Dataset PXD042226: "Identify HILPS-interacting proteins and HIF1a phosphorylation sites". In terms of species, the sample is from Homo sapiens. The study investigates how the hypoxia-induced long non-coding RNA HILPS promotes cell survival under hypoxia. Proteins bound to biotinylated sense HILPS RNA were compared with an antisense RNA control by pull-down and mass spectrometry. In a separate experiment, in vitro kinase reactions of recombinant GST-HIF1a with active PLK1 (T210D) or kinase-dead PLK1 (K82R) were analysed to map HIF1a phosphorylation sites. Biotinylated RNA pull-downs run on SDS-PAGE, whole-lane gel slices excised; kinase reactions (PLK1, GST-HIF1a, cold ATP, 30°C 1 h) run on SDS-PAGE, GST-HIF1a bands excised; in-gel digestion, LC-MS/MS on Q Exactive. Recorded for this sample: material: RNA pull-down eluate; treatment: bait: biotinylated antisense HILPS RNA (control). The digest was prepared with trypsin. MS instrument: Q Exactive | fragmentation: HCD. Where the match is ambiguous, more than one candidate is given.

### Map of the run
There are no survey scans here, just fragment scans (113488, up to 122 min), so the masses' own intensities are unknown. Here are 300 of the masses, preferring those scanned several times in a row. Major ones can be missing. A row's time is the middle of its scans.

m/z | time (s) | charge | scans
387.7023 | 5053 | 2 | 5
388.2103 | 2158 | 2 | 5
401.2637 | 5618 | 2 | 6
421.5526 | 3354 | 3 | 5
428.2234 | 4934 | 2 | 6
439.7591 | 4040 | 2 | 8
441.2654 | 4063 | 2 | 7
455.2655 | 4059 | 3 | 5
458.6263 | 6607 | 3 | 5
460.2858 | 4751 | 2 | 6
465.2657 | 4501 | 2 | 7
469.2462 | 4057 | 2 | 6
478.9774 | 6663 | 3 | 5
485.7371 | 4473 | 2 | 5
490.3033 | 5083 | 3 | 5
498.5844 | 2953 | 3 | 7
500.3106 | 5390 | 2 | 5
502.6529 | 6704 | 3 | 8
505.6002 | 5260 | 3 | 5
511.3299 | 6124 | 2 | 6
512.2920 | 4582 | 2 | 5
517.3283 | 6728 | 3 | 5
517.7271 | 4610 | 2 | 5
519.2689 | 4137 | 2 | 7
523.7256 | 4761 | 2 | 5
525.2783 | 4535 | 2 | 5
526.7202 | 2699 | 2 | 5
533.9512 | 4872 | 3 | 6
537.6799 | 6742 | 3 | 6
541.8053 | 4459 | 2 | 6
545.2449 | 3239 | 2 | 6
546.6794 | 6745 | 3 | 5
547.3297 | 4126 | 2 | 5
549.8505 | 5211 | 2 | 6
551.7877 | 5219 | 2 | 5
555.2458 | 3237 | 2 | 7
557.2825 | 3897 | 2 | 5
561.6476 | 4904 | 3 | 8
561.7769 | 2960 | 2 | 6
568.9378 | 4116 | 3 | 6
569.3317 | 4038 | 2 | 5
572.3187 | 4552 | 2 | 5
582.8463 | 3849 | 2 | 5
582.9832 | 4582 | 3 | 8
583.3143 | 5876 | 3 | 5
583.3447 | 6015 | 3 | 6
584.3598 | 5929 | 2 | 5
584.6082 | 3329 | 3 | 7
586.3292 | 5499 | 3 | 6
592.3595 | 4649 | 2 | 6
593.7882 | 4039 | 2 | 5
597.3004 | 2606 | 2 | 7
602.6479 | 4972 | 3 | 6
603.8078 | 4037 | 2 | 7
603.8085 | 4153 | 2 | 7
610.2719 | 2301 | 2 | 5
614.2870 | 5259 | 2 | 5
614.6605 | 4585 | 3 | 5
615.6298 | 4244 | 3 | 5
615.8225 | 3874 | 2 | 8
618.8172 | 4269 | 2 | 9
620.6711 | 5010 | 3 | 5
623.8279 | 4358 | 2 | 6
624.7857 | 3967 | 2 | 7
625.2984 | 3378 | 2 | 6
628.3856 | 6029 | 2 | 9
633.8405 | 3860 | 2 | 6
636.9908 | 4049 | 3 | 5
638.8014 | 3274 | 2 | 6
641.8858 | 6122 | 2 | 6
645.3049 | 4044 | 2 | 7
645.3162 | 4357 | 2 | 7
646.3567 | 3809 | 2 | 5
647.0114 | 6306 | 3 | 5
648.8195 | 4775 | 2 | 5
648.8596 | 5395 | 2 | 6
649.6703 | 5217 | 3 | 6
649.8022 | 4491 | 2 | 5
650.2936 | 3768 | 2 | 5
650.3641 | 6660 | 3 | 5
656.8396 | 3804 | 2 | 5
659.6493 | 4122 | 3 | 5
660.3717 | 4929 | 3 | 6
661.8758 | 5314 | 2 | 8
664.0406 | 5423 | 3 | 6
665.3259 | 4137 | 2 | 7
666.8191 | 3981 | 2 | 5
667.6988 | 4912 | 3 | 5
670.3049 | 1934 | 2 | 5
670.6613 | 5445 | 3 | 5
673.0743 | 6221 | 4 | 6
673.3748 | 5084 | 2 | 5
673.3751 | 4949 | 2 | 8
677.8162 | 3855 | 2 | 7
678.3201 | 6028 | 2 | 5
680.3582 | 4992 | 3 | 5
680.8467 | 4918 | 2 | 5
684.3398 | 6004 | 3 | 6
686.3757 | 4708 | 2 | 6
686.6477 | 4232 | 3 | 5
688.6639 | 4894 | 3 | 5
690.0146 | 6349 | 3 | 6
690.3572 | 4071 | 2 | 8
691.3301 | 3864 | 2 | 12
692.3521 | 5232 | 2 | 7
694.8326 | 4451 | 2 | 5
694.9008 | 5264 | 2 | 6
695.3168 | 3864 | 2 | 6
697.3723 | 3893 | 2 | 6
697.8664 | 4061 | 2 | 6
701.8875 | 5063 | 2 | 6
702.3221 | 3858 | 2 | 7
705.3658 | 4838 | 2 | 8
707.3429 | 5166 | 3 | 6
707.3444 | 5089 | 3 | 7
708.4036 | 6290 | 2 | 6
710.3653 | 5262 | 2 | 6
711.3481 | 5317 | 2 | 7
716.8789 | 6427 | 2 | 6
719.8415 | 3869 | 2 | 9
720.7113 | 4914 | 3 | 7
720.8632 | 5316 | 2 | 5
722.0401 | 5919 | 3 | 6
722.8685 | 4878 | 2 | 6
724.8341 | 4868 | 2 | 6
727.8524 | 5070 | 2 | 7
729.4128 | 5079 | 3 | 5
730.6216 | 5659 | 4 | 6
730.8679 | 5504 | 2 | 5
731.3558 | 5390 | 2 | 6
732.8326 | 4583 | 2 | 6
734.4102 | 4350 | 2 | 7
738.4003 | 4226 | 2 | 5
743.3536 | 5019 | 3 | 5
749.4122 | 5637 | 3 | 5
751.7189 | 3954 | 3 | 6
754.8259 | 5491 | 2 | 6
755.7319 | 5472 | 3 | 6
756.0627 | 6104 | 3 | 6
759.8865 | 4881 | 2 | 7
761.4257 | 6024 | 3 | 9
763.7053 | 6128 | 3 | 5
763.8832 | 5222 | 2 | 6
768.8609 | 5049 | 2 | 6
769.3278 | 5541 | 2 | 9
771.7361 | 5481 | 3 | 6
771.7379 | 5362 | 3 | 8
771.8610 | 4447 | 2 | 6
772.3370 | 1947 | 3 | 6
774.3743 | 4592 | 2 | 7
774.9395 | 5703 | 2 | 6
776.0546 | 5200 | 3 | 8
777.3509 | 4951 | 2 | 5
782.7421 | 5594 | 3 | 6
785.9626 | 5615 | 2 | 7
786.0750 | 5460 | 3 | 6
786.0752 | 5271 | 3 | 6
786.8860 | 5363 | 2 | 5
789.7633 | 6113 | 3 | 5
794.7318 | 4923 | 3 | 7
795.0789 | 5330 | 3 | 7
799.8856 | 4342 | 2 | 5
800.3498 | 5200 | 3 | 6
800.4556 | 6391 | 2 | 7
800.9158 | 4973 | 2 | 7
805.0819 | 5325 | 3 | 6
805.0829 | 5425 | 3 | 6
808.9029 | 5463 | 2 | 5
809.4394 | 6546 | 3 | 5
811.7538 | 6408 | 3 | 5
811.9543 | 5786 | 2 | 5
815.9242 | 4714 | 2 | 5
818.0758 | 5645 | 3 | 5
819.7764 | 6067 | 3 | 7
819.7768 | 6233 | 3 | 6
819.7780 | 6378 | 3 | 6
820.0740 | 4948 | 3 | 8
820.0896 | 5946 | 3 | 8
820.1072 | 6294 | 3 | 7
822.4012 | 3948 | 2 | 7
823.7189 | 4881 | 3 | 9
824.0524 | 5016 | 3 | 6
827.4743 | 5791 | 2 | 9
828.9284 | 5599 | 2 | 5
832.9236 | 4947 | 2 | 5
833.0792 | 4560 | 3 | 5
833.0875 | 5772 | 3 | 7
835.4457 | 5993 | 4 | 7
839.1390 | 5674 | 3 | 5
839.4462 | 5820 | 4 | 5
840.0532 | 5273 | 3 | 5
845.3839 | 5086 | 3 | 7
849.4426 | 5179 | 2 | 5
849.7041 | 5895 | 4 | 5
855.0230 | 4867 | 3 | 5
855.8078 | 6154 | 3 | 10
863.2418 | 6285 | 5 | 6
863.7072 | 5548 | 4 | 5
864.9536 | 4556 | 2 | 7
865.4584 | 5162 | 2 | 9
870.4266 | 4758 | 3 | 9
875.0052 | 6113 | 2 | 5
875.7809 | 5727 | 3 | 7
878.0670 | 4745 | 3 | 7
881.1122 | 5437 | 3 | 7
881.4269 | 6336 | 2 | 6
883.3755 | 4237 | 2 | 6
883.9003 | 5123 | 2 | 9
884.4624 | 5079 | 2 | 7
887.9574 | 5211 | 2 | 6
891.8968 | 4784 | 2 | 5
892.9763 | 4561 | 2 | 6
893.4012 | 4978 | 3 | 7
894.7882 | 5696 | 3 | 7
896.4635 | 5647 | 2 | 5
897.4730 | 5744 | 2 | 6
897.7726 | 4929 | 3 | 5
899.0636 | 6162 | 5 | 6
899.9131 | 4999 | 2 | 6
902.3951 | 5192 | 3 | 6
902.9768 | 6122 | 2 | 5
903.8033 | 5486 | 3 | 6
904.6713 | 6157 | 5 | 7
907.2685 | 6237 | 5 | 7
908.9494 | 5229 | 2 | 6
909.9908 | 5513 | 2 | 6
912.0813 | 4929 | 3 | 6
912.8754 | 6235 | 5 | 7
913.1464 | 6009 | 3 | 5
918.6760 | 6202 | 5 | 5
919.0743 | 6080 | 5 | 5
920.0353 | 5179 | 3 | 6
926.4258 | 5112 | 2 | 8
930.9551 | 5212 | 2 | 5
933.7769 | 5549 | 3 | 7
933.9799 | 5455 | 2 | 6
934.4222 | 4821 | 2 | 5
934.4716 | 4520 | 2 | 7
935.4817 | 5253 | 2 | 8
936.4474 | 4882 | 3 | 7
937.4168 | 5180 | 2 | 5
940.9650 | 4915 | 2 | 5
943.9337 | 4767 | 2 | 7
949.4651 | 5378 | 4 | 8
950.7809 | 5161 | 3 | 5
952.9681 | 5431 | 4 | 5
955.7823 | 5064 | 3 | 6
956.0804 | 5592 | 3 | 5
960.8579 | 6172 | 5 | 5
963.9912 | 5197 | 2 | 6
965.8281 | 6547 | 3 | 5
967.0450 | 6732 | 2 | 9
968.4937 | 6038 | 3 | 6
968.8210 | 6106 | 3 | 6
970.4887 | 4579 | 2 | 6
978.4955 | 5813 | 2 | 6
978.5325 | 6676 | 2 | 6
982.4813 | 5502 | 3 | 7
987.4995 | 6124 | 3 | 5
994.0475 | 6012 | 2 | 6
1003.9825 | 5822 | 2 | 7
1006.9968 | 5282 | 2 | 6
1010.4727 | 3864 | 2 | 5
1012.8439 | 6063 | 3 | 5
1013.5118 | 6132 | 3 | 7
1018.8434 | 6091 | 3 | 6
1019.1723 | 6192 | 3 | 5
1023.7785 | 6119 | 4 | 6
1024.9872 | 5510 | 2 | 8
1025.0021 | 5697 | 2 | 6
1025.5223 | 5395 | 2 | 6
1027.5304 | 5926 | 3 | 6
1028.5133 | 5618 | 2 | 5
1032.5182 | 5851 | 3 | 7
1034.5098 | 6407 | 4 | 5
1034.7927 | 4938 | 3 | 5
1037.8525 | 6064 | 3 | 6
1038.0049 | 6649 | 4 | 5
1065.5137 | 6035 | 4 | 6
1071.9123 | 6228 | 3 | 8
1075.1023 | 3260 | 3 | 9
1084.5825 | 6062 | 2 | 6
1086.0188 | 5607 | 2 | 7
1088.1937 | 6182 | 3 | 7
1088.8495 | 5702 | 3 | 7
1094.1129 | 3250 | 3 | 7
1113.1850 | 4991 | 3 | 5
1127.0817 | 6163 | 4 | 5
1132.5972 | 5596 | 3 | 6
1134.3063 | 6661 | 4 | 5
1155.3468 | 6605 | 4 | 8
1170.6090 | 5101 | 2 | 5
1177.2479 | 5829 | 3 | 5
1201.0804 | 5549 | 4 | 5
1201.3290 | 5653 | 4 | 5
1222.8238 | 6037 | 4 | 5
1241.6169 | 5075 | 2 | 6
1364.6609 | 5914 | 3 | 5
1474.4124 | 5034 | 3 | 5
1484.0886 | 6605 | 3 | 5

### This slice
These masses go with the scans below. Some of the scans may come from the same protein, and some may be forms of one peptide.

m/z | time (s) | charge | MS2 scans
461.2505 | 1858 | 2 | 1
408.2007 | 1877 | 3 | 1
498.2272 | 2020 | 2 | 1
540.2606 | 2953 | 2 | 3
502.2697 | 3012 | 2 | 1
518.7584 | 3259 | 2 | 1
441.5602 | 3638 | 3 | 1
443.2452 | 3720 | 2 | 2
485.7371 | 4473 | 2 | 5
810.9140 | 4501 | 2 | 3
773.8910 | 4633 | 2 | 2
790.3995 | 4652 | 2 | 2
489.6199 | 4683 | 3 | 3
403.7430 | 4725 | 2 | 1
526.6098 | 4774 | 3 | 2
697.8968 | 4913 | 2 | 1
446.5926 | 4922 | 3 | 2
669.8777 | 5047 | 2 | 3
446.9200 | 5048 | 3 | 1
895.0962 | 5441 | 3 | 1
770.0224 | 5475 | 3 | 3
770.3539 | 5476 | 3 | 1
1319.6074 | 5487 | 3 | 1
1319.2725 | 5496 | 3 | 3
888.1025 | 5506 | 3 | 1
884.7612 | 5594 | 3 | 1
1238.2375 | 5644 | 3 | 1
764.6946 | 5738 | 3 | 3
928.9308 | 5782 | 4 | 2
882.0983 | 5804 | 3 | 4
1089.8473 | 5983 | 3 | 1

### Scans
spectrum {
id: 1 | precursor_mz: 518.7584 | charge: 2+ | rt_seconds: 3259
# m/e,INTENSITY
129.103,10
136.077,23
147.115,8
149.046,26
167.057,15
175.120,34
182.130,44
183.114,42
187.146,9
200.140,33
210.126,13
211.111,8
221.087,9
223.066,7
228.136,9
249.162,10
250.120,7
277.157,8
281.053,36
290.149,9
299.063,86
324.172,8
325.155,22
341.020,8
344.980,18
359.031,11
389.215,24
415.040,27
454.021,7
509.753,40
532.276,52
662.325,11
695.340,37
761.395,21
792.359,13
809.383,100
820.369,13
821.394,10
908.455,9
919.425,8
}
Fragment matches: 175.120 = y1, 290.149 = y2, 389.215 = y3, 532.276 = y4, 695.340 = y5, 809.383 = y6, 908.455 = y7, 228.136 = b2, 792.359 = y6-NH3, 210.126 = b2-H2O, 211.111 = b2-NH3, 324.172 = b3-H2O, 325.155 = b3-NH3, 200.140 = a2, 509.753 = prec-H2O^2, 136.077 = immonium Y
Hits:
* QVNYE(+14.02)VDR, 90%

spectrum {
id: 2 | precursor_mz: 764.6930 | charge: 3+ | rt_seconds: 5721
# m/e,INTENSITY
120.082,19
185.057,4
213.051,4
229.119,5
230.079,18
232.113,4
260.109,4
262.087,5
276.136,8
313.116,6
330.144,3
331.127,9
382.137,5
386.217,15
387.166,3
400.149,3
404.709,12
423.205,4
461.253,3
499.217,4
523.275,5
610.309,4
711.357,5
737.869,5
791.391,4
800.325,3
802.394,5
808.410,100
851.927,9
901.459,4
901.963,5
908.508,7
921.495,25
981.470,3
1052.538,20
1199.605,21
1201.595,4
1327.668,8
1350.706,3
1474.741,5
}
Fragment matches: 386.217 = y3, 523.275 = y4, 610.309 = y5, 711.357 = y6, 808.410 = y7, 404.709 = y7^2, 921.495 = y8, 461.253 = y8^2, 1052.538 = y9, 1199.605 = y10, 1327.668 = y11, 1474.741 = y12, 737.869 = y12^2, 802.394 = y13^2, 851.927 = y14^2, 901.459 = y15^2, 981.470 = y16^2, 230.079 = b2, 331.127 = b3, 791.391 = y7-NH3, 213.051 = b2-NH3, 313.116 = b3-H2O, 800.325 = b7-H2O, 229.119 = int(VE), 232.113 = int(C(+57.02)V-CO), 260.109 = int(C(+57.02)V), 262.087 = int(TC(+57.02)), 276.136 = int(FQ), 423.205 = int(FQF), 120.082 = immonium F, 901.963 = y15^2 isotope
Hits:
* DNTC(+57.02)VVEFQFMLPTSHPNR, 99%

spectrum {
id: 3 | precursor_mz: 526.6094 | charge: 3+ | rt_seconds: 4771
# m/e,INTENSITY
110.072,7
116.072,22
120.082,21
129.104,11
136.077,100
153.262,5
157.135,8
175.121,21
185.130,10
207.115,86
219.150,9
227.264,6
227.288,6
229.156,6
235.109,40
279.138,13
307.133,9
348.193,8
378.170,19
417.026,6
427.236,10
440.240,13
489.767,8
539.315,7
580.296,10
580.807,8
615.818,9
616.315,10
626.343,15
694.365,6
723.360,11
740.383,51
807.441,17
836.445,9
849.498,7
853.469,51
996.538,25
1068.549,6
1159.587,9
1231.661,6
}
Fragment matches: 175.121 = y1, 440.240 = y3, 539.315 = y4, 626.343 = y5, 740.383 = y6, 853.469 = y7, 427.236 = y7^2, 996.538 = y8, 1159.587 = y9, 580.296 = y9^2, 615.818 = y10^2, 235.109 = b2, 348.193 = b3, 723.360 = y6-NH3, 836.445 = y7-NH3, 489.767 = y8-H2O^2, 207.115 = a2, 157.135 = int(IA-CO), 185.130 = int(IA), 279.138 = int(YE(+14.02)-CO), 307.133 = int(YE(+14.02)), 378.170 = int(AYE(+14.02)), 110.072 = immonium H, 136.077 = immonium Y, 616.315 = y10^2 isotope
Hits:
* AYIAYE(+14.02)LNSVQHR, 90%

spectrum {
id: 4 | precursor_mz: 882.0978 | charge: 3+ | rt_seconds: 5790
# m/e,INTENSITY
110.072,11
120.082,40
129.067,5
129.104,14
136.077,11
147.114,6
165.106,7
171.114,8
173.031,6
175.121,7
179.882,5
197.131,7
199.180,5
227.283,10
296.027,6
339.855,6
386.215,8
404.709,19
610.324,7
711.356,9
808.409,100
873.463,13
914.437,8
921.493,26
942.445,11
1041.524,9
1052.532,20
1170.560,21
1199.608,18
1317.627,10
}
Against scan 2, the neutral mass is about 352.21 Da heavier. Recurring here: that scan's y3, y6, y7, y7^2, y8, y9 and y10.
Fragment matches: 175.121 = y1, 386.215 = y3, 711.356 = y6, 808.409 = y7, 404.709 = y7^2, 921.493 = y8, 1052.532 = y9, 1199.608 = y10, 942.445 = b8, 1041.524 = b9, 1170.560 = b10, 1317.627 = b11, 197.131 = a2, 110.072 = immonium H, 120.082 = immonium F
Hits:
* (-17.03)-QLKDNTC(+57.02)VVEFQFMLPTSHPNR, 90%

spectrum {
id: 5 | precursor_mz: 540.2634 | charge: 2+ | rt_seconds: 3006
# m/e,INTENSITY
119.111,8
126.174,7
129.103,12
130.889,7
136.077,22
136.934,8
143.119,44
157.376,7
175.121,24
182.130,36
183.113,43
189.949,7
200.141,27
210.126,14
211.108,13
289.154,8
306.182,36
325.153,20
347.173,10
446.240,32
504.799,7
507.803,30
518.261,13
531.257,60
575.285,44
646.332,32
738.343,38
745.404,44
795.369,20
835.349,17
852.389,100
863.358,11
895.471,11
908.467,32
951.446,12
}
Compared with scan 1, this peptide measures about 43.01 Da heavier. Shared peaks include scan 1's y1. Shifted by that mass: scan 1's y4 to 575.285, y5 to 738.343, y6 to 852.389, y7 to 951.446.
Fragment matches: 175.121 = y1, 347.173 = y2, 446.240 = y3, 575.285 = y4, 738.343 = y5, 852.389 = y6, 951.446 = y7, 835.349 = y6-NH3, 210.126 = b2-H2O, 211.108 = b2-NH3, 325.153 = b3-NH3, 200.141 = a2, 531.257 = prec-H2O^2, 136.077 = immonium Y
Hits:
* QVNYEVD(+57.02)R, 90%

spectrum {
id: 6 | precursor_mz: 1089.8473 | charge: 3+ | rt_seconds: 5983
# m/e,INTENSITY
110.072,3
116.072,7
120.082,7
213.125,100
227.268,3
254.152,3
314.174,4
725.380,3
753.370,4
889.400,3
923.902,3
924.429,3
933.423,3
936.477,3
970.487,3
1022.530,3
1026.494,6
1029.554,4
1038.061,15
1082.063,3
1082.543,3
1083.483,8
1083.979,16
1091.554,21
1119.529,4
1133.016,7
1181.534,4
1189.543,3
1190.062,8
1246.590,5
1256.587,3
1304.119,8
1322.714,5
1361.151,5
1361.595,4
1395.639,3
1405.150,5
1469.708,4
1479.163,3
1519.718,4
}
Fragment matches: 116.072 = y1, 213.125 = y2, 314.174 = y3, 889.400 = b16^2, 1083.483 = b20^2, 1133.016 = b21^2, 1395.639 = b26-NH3^2, 110.072 = immonium H, 120.082 = immonium F, 1083.979 = b20^2 isotope
Hits:
* MSFSSNLNHYGMTHVASVSDVLLDNSFTPP, 60%
* none of these, 40%

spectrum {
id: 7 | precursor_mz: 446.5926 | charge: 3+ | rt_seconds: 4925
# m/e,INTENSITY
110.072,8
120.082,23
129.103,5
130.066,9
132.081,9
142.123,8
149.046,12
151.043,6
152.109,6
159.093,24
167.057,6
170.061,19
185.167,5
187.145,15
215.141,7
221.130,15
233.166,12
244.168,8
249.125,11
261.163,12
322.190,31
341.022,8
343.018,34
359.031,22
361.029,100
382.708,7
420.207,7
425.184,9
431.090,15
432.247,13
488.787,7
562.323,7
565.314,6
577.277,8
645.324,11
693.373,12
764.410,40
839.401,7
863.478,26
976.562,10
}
Fragment matches: 322.190 = y2, 565.314 = y4, 693.373 = y5, 764.410 = y6, 382.708 = y6^2, 863.478 = y7, 432.247 = y7^2, 976.562 = y8, 488.787 = y8^2, 562.323 = y9^2, 215.141 = b2, 187.145 = a2, 120.082 = immonium F
Hits:
* LTFLVAQKDFR, 99%

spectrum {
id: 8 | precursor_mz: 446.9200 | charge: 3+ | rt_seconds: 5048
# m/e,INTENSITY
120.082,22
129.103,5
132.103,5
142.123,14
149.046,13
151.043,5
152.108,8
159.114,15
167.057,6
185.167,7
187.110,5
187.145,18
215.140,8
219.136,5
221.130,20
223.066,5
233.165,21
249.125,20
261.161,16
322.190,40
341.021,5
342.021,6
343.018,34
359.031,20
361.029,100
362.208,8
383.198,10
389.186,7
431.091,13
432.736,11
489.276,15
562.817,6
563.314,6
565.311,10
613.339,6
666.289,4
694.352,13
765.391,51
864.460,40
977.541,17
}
Relative to scan 7, this peptide measures about 0.98 Da heavier. Recurring here: that scan's b2, y2 and y4. Shifted by that mass, divided by the ion's charge: scan 7's y5 to 694.352, y6 to 765.391, y6^2 to 383.198, y7 to 864.460, y7^2 to 432.736.
Fragment matches: 322.190 = y2, 565.311 = y4, 694.352 = y5, 765.391 = y6, 383.198 = y6^2, 864.460 = y7, 432.736 = y7^2, 977.541 = y8, 489.276 = y8^2, 562.817 = y9^2, 613.339 = y10^2, 215.140 = b2, 362.208 = b3, 187.145 = a2, 221.130 = int(TF-CO), 233.165 = int(FL-CO), 249.125 = int(TF), 261.161 = int(FL), 120.082 = immonium F, 563.314 = y9^2 isotope
Hits:
* LTFLVAQ(+0.98)KDFR, 99%

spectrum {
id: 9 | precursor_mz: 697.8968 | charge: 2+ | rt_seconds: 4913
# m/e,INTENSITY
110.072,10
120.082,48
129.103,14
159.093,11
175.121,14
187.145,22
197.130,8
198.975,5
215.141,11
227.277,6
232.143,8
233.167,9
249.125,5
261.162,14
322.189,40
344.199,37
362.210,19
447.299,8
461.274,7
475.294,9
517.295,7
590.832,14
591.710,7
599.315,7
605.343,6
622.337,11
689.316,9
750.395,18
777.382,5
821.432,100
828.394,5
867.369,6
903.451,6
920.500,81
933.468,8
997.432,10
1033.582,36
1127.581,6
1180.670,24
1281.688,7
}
Fragment matches: 175.121 = y1, 322.189 = y2, 622.337 = y4, 750.395 = y5, 821.432 = y6, 920.500 = y7, 1033.582 = y8, 517.295 = y8^2, 1180.670 = y9, 590.832 = y9^2, 1281.688 = y10, 215.141 = b2, 362.210 = b3, 475.294 = b4, 197.130 = b2-H2O, 344.199 = b3-H2O, 187.145 = a2, 447.299 = a4, 233.167 = int(FL-CO), 249.125 = int(TF), 261.162 = int(FL), 120.082 = immonium F
Hits:
* LTFLVAQK(+57.02)DFR, 40%
* LTFLVAQKD(+57.02)FR, 35%
* none of these, 25%
The fragments leave the site open.

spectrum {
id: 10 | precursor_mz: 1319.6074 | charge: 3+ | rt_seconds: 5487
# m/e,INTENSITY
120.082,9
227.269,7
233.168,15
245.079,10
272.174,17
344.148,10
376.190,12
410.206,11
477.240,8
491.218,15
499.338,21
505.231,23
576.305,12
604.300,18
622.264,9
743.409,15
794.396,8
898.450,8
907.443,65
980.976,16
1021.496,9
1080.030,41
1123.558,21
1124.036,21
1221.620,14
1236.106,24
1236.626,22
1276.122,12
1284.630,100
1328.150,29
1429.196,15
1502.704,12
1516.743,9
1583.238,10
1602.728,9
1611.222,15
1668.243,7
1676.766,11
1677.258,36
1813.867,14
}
Fragment matches: 272.174 = y2, 499.338 = y4, 743.409 = y6, 1021.496 = y8, 1221.620 = y10, 1516.743 = y13, 794.396 = y14^2, 1813.867 = y16, 907.443 = y16^2, 980.976 = y17^2, 1080.030 = y19^2, 1123.558 = y20^2, 1236.106 = y22^2, 1284.630 = y23^2, 1328.150 = y24^2, 1429.196 = y26^2, 1502.704 = y27^2, 1611.222 = y29^2, 1676.766 = y30^2, 376.190 = b3, 505.231 = b4, 604.300 = b5, 898.450 = y16-H2O^2, 1276.122 = y23-NH3^2, 1602.728 = y29-NH3^2, 1668.243 = y30-NH3^2, 233.168 = a2, 477.240 = a4, 576.305 = a5, 245.079 = int(DE), 344.148 = int(DEV), 410.206 = int(SPPQ), 491.218 = int(FDEV), 120.082 = immonium F, 1677.258 = y30^2 isotope
Hits:
* IFDEVMGC(+57.02)FSDSPPQSPTFPEAGHTSLYDEDKVPR with an M+1 precursor, 99%

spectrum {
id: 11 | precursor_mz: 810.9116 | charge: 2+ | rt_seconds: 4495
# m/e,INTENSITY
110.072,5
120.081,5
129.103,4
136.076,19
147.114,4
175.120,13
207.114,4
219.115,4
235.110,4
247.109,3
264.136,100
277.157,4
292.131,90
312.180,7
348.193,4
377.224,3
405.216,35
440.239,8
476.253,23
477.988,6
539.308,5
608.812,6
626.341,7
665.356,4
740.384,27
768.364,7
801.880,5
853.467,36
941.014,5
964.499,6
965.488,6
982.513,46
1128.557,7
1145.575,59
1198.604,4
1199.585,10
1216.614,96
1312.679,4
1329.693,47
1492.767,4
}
Against scan 3, this peptide measures about 43.00 Da heavier. Shared peaks include that scan's y1, y3, y4, y5, y6 and y7.
Fragment matches: 175.120 = y1, 312.180 = y2, 440.239 = y3, 539.308 = y4, 626.341 = y5, 740.384 = y6, 853.467 = y7, 982.513 = y8, 1145.575 = y9, 1216.614 = y10, 608.812 = y10^2, 1329.693 = y11, 665.356 = y11^2, 1492.767 = y12, 292.131 = b2, 405.216 = b3, 476.253 = b4, 768.364 = b6, 964.499 = y8-H2O, 965.488 = y8-NH3, 1128.557 = y9-NH3, 1198.604 = y10-H2O, 1199.585 = y10-NH3, 1312.679 = y11-NH3, 264.136 = a2, 377.224 = a3, 207.114 = int(AY-CO), 235.110 = int(AY), 277.157 = int(YI), 348.193 = int(YIA), 110.072 = immonium H, 136.076 = immonium Y
Hits:
* (+57.02)-AYIAYELNSVQHR, 85%
* none of these, 15%

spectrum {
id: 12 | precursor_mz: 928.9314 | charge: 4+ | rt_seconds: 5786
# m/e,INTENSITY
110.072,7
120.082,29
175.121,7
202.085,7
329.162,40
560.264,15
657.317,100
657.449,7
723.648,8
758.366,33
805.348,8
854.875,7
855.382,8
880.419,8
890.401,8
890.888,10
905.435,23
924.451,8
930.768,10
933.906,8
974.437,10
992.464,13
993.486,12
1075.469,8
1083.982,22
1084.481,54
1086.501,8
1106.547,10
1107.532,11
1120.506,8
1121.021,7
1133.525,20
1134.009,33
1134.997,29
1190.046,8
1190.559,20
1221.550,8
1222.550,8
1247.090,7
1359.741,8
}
Fragment matches: 175.121 = y1, 560.264 = y4, 657.317 = y5, 329.162 = y5^2, 758.366 = y6, 905.435 = y7, 992.464 = y8, 1221.550 = y10, 924.451 = y16^2, 1190.046 = b22^2, 974.437 = b18-NH3^2, 202.085 = int(SN), 110.072 = immonium H, 120.082 = immonium F, 1222.550 = y10 isotope
Hits:
* MSFSSNLN(+0.98)HYGMTHVASVSDVLLDNSFTPPC(+57.02)QR, 40%
* MSFSSN(+0.98)LNHYGMTHVASVSDVLLDNSFTPPC(+57.02)QR, 35%
* none of these, 25%
The fragments leave the site open.

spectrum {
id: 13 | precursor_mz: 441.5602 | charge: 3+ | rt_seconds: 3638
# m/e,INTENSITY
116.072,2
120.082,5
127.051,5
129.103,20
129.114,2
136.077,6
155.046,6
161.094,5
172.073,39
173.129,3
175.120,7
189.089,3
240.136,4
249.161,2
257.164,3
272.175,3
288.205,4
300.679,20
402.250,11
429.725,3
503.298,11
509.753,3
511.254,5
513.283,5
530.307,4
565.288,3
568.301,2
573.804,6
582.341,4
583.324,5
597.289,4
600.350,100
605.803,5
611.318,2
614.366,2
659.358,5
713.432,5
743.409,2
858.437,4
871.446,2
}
Fragment matches: 175.120 = y1, 272.175 = y2, 614.366 = y5, 743.409 = y6, 858.437 = y7, 429.725 = y7^2, 511.254 = y8^2, 611.318 = y10^2, 189.089 = b2, 161.094 = a2, 129.114 = immonium R, 136.077 = immonium Y
Hits:
* TSLYDEDKVPR, 90%

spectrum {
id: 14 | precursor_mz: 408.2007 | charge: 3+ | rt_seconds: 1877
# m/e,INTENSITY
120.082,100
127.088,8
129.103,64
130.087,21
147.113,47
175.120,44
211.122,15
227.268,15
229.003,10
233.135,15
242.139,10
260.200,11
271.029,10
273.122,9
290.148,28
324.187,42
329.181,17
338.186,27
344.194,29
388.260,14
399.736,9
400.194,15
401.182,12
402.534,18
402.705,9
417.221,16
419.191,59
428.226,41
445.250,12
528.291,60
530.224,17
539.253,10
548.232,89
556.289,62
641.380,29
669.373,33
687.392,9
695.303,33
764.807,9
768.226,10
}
Fragment matches: 175.120 = y1, 290.148 = y2, 419.191 = y3, 548.232 = y4, 695.303 = y5, 400.194 = b3, 528.291 = b4, 338.186 = b5^2, 402.705 = b6^2, 273.122 = y2-NH3, 401.182 = y3-H2O, 530.224 = y4-H2O, 211.122 = b2-NH3, 329.181 = b5-H2O^2, 120.082 = immonium F
Hits:
* ARD(+57.02)KFEEDR, 50%
* (+57.02)-ARDKFEEDR, 15%
* ARDK(+57.02)FEEDR, 5%
* none of these, 30%
The fragments leave the site open.

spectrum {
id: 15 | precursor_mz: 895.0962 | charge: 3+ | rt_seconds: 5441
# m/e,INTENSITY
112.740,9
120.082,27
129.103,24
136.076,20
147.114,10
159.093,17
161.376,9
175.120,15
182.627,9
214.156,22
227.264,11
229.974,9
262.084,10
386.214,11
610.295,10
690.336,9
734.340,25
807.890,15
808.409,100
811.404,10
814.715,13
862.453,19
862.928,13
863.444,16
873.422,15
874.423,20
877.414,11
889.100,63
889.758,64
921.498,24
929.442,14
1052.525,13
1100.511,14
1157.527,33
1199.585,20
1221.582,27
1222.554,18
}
Fragment matches: 175.120 = y1, 386.214 = y3, 610.295 = y5, 808.409 = y7, 921.498 = y8, 1052.525 = y9, 1199.585 = y10, 862.928 = y14^2, 1157.527 = y19^2, 1221.582 = y20^2, 814.715 = y20^3, 734.340 = b12-NH3^2, 929.442 = b15-H2O^2, 214.156 = a2, 889.100 = prec-H2O^3, 262.084 = int(TC(+57.02)), 120.082 = immonium F
Hits:
* QLKDNTC(+57.02)VVEFQFMLPTSHPNR plus a sodium ion in place of a proton (+21.982 Da), site not determined, 40%
* none of these, 60%

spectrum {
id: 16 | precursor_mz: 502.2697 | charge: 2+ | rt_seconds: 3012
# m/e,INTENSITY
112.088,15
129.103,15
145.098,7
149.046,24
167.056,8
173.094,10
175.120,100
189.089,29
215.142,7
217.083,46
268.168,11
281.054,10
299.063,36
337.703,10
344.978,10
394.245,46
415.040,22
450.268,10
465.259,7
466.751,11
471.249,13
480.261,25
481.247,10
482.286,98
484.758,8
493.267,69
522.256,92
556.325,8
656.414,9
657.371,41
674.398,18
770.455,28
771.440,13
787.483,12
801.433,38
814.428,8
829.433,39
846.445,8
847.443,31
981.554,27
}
Fragment matches: 175.120 = y1, 482.286 = y4, 466.751 = y8^2, 173.094 = b2, 522.256 = b5, 829.433 = b8, 465.259 = y4-NH3, 814.428 = y7-NH3, 268.168 = b3-H2O, 145.098 = a2, 801.433 = a8, 493.267 = prec-H2O^2, 215.142 = int(TL), 112.088 = immonium R-NH3
Hits:
* ATLVDHGIR plus a sodium ion in place of a proton (+21.982 Da), site not determined, 85%
* none of these, 15%

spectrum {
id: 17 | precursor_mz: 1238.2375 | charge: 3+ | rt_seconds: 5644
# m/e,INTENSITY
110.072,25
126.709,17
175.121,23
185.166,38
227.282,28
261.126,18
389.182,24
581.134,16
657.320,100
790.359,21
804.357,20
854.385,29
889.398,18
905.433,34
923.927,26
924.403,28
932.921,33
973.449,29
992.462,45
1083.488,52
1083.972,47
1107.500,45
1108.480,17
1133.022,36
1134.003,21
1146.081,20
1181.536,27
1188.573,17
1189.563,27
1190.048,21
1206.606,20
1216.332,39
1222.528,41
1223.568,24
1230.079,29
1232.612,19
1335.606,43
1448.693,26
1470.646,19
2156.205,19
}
Fragment matches: 175.121 = y1, 657.320 = y5, 905.433 = y7, 992.462 = y8, 1107.500 = y9, 1222.528 = y10, 1335.606 = y11, 1448.693 = y12, 1181.536 = b10, 1470.646 = b13, 804.357 = b14^2, 889.398 = b16^2, 932.921 = b17^2, 1083.488 = b20^2, 1133.022 = b21^2, 1189.563 = b22^2, 923.927 = b17-H2O^2, 924.403 = b17-NH3^2, 973.449 = b18-H2O^2, 110.072 = immonium H
Hits:
* MSFSSNLNHYGMTHVASVSDVLLDN(+0.98)SFTPPC(+57.02)QR, 90%

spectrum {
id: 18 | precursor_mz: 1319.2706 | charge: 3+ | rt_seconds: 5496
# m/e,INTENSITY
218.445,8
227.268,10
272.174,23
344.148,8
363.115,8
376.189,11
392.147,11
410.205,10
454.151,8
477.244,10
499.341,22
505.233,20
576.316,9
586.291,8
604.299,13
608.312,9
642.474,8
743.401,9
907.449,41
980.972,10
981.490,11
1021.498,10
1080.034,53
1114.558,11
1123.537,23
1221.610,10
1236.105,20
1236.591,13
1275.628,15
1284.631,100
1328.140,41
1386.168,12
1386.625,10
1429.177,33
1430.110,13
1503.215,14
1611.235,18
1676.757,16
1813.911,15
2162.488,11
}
Fragment matches: 272.174 = y2, 499.341 = y4, 743.401 = y6, 1021.498 = y8, 1221.610 = y10, 1813.911 = y16, 907.449 = y16^2, 980.972 = y17^2, 1080.034 = y19^2, 1123.537 = y20^2, 1236.105 = y22^2, 1284.631 = y23^2, 1328.140 = y24^2, 1429.177 = y26^2, 1611.235 = y29^2, 1676.757 = y30^2, 376.189 = b3, 505.233 = b4, 604.299 = b5, 1114.558 = y20-H2O^2, 1275.628 = y23-H2O^2, 586.291 = b5-H2O, 344.148 = int(DEV), 392.147 = int(FDE), 410.205 = int(SPPQ)
Hits:
* IFDEVMGC(+57.02)FSDSPPQSPTFPEAGHTSLYDEDKVPR, 99%

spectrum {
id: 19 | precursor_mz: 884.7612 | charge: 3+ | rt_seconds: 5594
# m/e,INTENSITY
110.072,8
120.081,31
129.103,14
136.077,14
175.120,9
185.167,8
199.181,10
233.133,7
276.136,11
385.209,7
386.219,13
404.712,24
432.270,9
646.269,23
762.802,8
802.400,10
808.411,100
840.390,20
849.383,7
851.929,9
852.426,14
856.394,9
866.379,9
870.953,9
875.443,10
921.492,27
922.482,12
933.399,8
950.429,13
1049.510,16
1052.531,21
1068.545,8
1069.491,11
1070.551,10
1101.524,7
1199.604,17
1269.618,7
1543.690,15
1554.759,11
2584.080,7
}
Fragment matches: 175.120 = y1, 386.219 = y3, 808.411 = y7, 404.712 = y7^2, 921.492 = y8, 1052.531 = y9, 1199.604 = y10, 802.400 = y13^2, 851.929 = y14^2, 950.429 = b8, 1049.510 = b9, 866.379 = b14^2, 933.399 = b8-NH3, 276.136 = int(FQ), 110.072 = immonium H, 120.081 = immonium F, 852.426 = y14^2 isotope
Hits:
* QLKDNTC(+47.98)VVEFQFMLPTSHPNR, 35%
* none of these, 65%

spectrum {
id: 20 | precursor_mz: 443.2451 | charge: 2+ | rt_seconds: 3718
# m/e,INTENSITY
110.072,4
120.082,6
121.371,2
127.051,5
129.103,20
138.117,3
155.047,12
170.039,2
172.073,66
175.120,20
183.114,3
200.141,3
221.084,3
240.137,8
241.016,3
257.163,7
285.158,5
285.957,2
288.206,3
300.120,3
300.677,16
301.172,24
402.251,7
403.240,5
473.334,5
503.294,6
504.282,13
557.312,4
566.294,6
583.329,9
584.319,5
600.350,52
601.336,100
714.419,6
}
Fragment matches: 175.120 = y1, 504.282 = y4, 601.336 = y5, 301.172 = y5^2, 714.419 = y6, 172.073 = b2, 285.158 = b3, 583.329 = y5-H2O, 155.047 = b2-NH3, 257.163 = a3
Hits:
* GNIPTLN(+0.98)R, 90%

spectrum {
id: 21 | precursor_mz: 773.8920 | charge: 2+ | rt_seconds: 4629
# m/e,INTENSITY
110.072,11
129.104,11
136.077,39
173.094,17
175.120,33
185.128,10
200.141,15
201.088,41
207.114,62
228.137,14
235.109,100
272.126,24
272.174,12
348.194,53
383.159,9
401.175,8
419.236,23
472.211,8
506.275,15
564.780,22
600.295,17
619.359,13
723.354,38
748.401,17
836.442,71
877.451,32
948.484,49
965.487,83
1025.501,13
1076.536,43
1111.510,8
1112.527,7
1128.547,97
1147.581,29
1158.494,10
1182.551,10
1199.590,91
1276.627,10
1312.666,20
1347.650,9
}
Fragment matches: 175.120 = y1, 723.354 = y6, 836.442 = y7, 965.487 = y8, 1128.547 = y9, 564.780 = y9^2, 1199.590 = y10, 600.295 = y10^2, 1312.666 = y11, 235.109 = b2, 348.194 = b3, 419.236 = b4, 1025.501 = b9, 1111.510 = y9-NH3, 1182.551 = y10-NH3, 207.114 = a2, 185.128 = int(IA), 200.141 = int(LN-CO), 228.137 = int(LN), 110.072 = immonium H, 136.077 = immonium Y
Hits:
* AYIAYELNSVQ(-17.03)HR, 35%
* AYIAYELN(-17.03)SVQHR, 35%
* none of these, 30%
The fragments leave the site open.

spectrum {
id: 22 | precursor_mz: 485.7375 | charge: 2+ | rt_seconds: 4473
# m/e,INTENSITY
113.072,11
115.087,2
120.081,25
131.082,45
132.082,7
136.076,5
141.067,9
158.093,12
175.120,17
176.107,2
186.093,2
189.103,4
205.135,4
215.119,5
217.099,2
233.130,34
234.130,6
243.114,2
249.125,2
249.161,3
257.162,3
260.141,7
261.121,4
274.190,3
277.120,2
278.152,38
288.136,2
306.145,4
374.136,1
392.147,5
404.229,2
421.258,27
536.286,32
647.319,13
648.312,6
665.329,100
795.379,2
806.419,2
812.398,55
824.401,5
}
Fragment matches: 175.120 = y1, 274.190 = y2, 421.258 = y3, 536.286 = y4, 665.329 = y5, 812.398 = y6, 306.145 = b2, 158.093 = y1-NH3, 257.162 = y2-NH3, 404.229 = y3-NH3, 647.319 = y5-H2O, 795.379 = y6-NH3, 288.136 = b2-H2O, 131.082 = a1, 278.152 = a2, 249.125 = int(FE-CO), 277.120 = int(FE), 374.136 = int(FED-H2O), 392.147 = int(FED), 120.081 = immonium F
Hits:
* (+57.02)-TFEDFVR, 90%

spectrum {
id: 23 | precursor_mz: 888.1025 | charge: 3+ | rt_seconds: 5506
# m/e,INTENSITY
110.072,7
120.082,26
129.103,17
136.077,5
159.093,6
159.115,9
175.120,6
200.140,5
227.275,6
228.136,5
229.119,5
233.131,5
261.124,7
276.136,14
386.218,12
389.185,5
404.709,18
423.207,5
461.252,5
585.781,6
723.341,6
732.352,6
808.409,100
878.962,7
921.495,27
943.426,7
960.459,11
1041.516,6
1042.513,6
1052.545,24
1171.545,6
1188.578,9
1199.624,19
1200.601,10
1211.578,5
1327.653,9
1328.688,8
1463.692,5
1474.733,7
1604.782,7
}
Against scan 4, this peptide measures about 18.01 Da heavier. The peaks in common include that scan's y1, y3, y7, y7^2, y8 and y9. Shifted by that mass: that scan's b8 to 960.459, b10 to 1188.578.
Fragment matches: 175.120 = y1, 386.218 = y3, 808.409 = y7, 404.709 = y7^2, 921.495 = y8, 461.252 = y8^2, 1052.545 = y9, 1327.653 = y11, 1474.733 = y12, 960.459 = b8, 1188.578 = b10, 1463.692 = b12, 732.352 = b12^2, 943.426 = b8-NH3, 1041.516 = b9-H2O, 1171.545 = b10-NH3, 585.781 = b10-H2O^2, 723.341 = b12-H2O^2, 229.119 = int(VE), 276.136 = int(FQ), 423.207 = int(FQF), 110.072 = immonium H, 120.082 = immonium F, 1042.513 = b9-H2O isotope
Hits:
* QLKDN(+0.98)TC(+57.02)VVEFQFMLPTSHPNR, 75%
* Q(+0.98)LKDNTC(+57.02)VVEFQFMLPTSHPNR, 10%
* none of these, 15%
The fragments leave the site open.

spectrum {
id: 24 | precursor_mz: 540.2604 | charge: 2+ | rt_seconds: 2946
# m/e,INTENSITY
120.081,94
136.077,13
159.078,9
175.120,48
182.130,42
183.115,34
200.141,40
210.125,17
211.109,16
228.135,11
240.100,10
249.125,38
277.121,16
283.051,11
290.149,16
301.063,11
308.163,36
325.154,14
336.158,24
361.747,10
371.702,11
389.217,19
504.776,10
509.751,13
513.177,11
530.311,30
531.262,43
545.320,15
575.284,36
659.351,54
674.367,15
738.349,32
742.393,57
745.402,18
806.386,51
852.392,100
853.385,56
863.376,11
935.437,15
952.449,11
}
The same precursor as scan 5. A modification may sit on another residue here, which would move the fragments between the two sites. Recurring here: that scan's y1, y4, y5 and y6.
Fragment matches: 175.120 = y1, 290.149 = y2, 389.217 = y3, 575.284 = y4, 738.349 = y5, 852.392 = y6, 228.135 = b2, 210.125 = b2-H2O, 211.109 = b2-NH3, 325.154 = b3-NH3, 200.141 = a2, 531.262 = prec-H2O^2, 136.077 = immonium Y
Hits:
* QVNYE(+57.02)VDR, 90%

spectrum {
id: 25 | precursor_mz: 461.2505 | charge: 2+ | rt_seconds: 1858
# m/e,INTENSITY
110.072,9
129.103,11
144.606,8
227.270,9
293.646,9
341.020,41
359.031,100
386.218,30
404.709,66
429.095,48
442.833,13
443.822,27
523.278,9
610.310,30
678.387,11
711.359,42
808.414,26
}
Against scan 2, this peptide measures about 1370.57 Da lighter. Shared peaks include scan 2's y3, y4, y5, y6, y7 and y7^2.
Fragment matches: 386.218 = y3, 523.278 = y4, 610.310 = y5, 711.359 = y6, 808.414 = y7, 404.709 = y7^2, 110.072 = immonium H
Hits:
* LPTSHPNR, 99%

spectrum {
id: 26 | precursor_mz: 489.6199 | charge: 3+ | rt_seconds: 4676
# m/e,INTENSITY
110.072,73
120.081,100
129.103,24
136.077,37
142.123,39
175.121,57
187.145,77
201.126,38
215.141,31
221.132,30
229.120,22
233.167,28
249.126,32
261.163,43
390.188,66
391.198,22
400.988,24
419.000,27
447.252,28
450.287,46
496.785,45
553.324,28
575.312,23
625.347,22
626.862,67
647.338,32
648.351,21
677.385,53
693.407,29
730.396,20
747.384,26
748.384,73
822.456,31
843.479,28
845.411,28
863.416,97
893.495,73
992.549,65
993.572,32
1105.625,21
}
Compared with scan 8, the neutral mass is about 128.10 Da heavier. Shared peaks include scan 8's b2. Moved by the same mass, divided by the ion's charge: that scan's y2 to 450.287 (y3 here), y4 to 693.407 (y5 here), y5 to 822.456 (y6 here), y6 to 893.495 (y7 here), y6^2 to 447.252 (y7^2 here).
Fragment matches: 450.287 = y3, 693.407 = y5, 822.456 = y6, 893.495 = y7, 447.252 = y7^2, 992.549 = y8, 496.785 = y8^2, 553.324 = y9^2, 626.862 = y10^2, 677.385 = y11^2, 215.141 = b2, 129.103 = y1-H2O, 187.145 = a2, 221.132 = int(TF-CO), 233.167 = int(FL-CO), 249.126 = int(TF), 261.163 = int(FL), 391.198 = int(KDF), 120.081 = immonium F
Hits:
* LTFLVAQ(+0.98)KDFRK, 99%

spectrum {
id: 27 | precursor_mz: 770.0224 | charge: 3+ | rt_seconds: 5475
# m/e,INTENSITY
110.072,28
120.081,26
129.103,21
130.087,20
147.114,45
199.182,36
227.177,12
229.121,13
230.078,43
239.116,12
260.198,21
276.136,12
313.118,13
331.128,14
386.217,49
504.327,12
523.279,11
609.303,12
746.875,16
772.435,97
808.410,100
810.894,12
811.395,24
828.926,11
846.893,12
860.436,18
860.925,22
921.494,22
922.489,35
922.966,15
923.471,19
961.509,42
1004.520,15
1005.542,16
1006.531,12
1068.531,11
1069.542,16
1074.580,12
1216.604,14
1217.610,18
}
Relative to scan 2, the neutral mass is about 15.99 Da heavier. Shared peaks include that scan's b2, b3, y3, y4, y7 and y8. Shifted by that mass: scan 2's y9 to 1068.531.
Fragment matches: 386.217 = y3, 523.279 = y4, 808.410 = y7, 921.494 = y8, 1068.531 = y9, 230.078 = b2, 331.128 = b3, 313.118 = b3-H2O, 110.072 = immonium H, 120.081 = immonium F
Hits:
* DNTC(+57.02)VVEFQFM(+15.99)LPTSHPNR, 90%

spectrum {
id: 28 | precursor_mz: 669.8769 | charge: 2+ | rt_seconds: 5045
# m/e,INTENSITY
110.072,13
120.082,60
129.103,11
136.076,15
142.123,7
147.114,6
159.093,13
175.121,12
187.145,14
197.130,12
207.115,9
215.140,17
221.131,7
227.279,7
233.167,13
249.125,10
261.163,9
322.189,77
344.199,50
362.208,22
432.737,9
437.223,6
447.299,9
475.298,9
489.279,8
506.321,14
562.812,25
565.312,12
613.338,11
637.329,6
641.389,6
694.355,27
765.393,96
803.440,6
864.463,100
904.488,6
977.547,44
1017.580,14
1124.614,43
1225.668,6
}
The same neutral mass as scan 8, in a different charge state and at about the same time. Shared peaks include scan 8's y5, y6, y7, y7^2, y8, y8^2, y9^2 and y10^2.
Fragment matches: 175.121 = y1, 322.189 = y2, 437.223 = y3, 565.312 = y4, 694.355 = y5, 765.393 = y6, 864.463 = y7, 432.737 = y7^2, 977.547 = y8, 489.279 = y8^2, 1124.614 = y9, 562.812 = y9^2, 1225.668 = y10, 613.338 = y10^2, 215.140 = b2, 362.208 = b3, 475.298 = b4, 1017.580 = b9, 197.130 = b2-H2O, 344.199 = b3-H2O, 187.145 = a2, 447.299 = a4, 221.131 = int(TF-CO), 233.167 = int(FL-CO), 249.125 = int(TF), 261.163 = int(FL), 120.082 = immonium F
Hits:
* LTFLVAQ(+0.98)KDFR, 99%

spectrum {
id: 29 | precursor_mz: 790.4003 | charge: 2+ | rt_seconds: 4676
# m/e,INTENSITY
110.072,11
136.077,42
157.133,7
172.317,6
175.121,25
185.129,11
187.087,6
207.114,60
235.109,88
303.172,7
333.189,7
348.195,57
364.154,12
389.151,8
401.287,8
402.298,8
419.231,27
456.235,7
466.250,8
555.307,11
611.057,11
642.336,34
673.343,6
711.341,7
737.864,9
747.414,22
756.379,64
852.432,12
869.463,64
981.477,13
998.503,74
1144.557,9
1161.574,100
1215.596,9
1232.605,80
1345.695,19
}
Compared with scan 3, the neutral mass is about 1.98 Da heavier. The peaks in common include that scan's b2, b3 and y1. Shifted by that mass: that scan's y8 to 998.503, y9 to 1161.574.
Fragment matches: 175.121 = y1, 456.235 = y3, 555.307 = y4, 642.336 = y5, 756.379 = y6, 869.463 = y7, 998.503 = y8, 1161.574 = y9, 1232.605 = y10, 1345.695 = y11, 673.343 = y11^2, 235.109 = b2, 348.195 = b3, 419.231 = b4, 711.341 = b6, 852.432 = y7-NH3, 981.477 = y8-NH3, 1144.557 = y9-NH3, 1215.596 = y10-NH3, 207.114 = a2, 157.133 = int(IA-CO), 185.129 = int(IA), 364.154 = int(AYE), 110.072 = immonium H, 136.077 = immonium Y
Hits:
* AYIAYELNSVQH(+15.99)R, 75%
* none of these, 25%

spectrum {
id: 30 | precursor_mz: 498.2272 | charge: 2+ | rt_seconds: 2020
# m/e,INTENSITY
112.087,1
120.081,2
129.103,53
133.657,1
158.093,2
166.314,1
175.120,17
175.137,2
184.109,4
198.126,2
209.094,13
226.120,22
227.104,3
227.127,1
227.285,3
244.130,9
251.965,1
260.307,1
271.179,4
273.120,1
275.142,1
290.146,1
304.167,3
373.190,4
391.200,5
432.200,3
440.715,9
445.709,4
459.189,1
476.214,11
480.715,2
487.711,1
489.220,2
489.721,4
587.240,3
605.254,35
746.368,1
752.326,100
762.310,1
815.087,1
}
Fragment matches: 175.120 = y1, 290.146 = y2, 476.214 = y3, 605.254 = y4, 752.326 = y5, 440.715 = y6^2, 244.130 = b2, 391.200 = b3, 158.093 = y1-NH3, 273.120 = y2-NH3, 459.189 = y3-NH3, 587.240 = y4-H2O, 432.200 = y6-NH3^2, 226.120 = b2-H2O, 227.104 = b2-NH3, 373.190 = b3-H2O, 489.220 = prec-H2O^2, 112.087 = immonium R-NH3, 120.081 = immonium F
Hits:
* DKFEE(+57.02)DR, 75%
* none of these, 25%

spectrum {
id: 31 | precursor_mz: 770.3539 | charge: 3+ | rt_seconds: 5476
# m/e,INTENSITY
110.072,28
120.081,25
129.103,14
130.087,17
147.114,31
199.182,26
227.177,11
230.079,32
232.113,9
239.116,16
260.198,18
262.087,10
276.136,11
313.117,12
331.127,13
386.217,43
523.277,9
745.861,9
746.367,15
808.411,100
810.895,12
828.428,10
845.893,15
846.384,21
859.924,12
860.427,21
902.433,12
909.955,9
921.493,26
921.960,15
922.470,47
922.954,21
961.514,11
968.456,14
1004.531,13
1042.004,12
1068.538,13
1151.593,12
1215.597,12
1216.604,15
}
Compared with scan 27, this peptide measures about 0.99 Da heavier. The peaks in common include that scan's b2, b3, y3, y4, y7, y8 and y9.
Fragment matches: 386.217 = y3, 523.277 = y4, 808.411 = y7, 921.493 = y8, 1068.538 = y9, 1215.597 = y10, 746.367 = y12^2, 810.895 = y13^2, 860.427 = y14^2, 909.955 = y15^2, 230.079 = b2, 331.127 = b3, 1004.531 = y9-CH4SO, 313.117 = b3-H2O, 262.087 = int(TC(+57.02)), 110.072 = immonium H, 120.081 = immonium F, 1216.604 = y10 isotope
Hits:
* DNTC(+57.02)VVEFQ(+0.98)FM(+15.99)LPTSHPNR, 85%
* DNTC(+57.02)VVEFQFM(+15.99)LPTSHPNR with an M+1 precursor, 5%
The extra dalton could be deamidation or an isotope peak.

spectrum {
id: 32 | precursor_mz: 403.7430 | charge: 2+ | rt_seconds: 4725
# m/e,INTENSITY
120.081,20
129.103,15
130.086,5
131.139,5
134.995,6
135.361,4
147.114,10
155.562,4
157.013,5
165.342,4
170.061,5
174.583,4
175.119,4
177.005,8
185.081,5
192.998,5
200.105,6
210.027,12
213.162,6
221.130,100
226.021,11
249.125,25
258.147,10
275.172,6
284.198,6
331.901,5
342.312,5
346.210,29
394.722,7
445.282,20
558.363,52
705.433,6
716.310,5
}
Fragment matches: 147.114 = y1, 275.172 = y2, 346.210 = y3, 445.282 = y4, 558.363 = y5, 705.433 = y6, 249.125 = b2, 129.103 = y1-H2O, 130.086 = y1-NH3, 258.147 = y2-NH3, 221.130 = a2, 200.105 = int(AQ), 213.162 = int(LV), 284.198 = int(LVA), 120.081 = immonium F
Hits:
* TFLVAQK, 99%

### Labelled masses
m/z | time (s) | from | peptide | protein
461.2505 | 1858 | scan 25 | LPTSHPNR | ACACA
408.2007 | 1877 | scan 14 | ARD(+57.02)KFEEDR (uncertain) | ACACA, if the peptide is right
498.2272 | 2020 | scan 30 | DKFEE(+57.02)DR (uncertain) | ACACA, if the peptide is right
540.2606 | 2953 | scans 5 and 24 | QVNYE(+57.02)VDR | ACACA
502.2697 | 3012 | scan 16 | ATLVDHGIR plus a sodium ion in place of a proton (+21.982 Da), site not determined | ACACA
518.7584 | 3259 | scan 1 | QVNYE(+14.02)VDR | ACACA
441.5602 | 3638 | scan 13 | TSLYDEDKVPR | ACACA
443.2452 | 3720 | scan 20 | GNIPTLN(+0.98)R | ACACA
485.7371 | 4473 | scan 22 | (+57.02)-TFEDFVR | ACACA
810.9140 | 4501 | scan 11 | (+57.02)-AYIAYELNSVQHR | ACACA
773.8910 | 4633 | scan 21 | AYIAYELNSVQ(-17.03)HR (only a guess) | ACACA, if the peptide is right
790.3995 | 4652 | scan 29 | AYIAYELNSVQH(+15.99)R (uncertain) | ACACA, if the peptide is right
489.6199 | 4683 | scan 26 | LTFLVAQ(+0.98)KDFRK | ACACA
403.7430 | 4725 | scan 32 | TFLVAQK | ACACA
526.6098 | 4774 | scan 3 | AYIAYE(+14.02)LNSVQHR | ACACA
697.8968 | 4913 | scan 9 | LTFLVAQK(+57.02)DFR (only a guess) | ACACA, if the peptide is right
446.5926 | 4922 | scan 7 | LTFLVAQKDFR | ACACA
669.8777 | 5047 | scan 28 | LTFLVAQ(+0.98)KDFR | ACACA
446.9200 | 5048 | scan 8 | LTFLVAQ(+0.98)KDFR | ACACA
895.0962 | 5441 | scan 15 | QLKDNTC(+57.02)VVEFQFMLPTSHPNR and a sodium ion in place of a proton (+21.982 Da), position not fixed by the fragments (only a guess) | ACACA, if the peptide is right
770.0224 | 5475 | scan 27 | DNTC(+57.02)VVEFQFM(+15.99)LPTSHPNR | ACACA
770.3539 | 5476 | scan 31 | DNTC(+57.02)VVEFQ(+0.98)FM(+15.99)LPTSHPNR | ACACA
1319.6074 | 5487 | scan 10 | IFDEVMGC(+57.02)FSDSPPQSPTFPEAGHTSLYDEDKVPR with an M+1 precursor | ACACA
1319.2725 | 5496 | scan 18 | IFDEVMGC(+57.02)FSDSPPQSPTFPEAGHTSLYDEDKVPR | ACACA
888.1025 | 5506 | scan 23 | QLKDN(+0.98)TC(+57.02)VVEFQFMLPTSHPNR (site uncertain) | ACACA
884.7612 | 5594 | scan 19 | QLKDNTC(+47.98)VVEFQFMLPTSHPNR (only a guess) | ACACA, if the peptide is right
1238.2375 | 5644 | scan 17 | MSFSSNLNHYGMTHVASVSDVLLDN(+0.98)SFTPPC(+57.02)QR | ACACA
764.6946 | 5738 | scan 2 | DNTC(+57.02)VVEFQFMLPTSHPNR | ACACA
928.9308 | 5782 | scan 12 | MSFSSNLN(+0.98)HYGMTHVASVSDVLLDNSFTPPC(+57.02)QR (only a guess) | ACACA, if the peptide is right
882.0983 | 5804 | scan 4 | (-17.03)-QLKDNTC(+57.02)VVEFQFMLPTSHPNR | ACACA
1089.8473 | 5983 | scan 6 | MSFSSNLNHYGMTHVASVSDVLLDNSFTPP (uncertain) | ACACA, if the peptide is right

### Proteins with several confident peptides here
- Scans 1, 2, 3, 4, 5, 7, 8, 10, 11, 13, 16, 17, 18, 20, 22, 23, 24, 25, 26, 27, 28, 31 and 32: 14 peptides of Acetyl-CoA carboxylase 1 (ACACA, Q13085). These scans cover residues 1157-1232, 1241-1282, 1317-1325 and 1327-1346 of its 2346 residues. Scans 6, 9, 12, 14, 15, 19, 21, 29 and 30 may belong here too.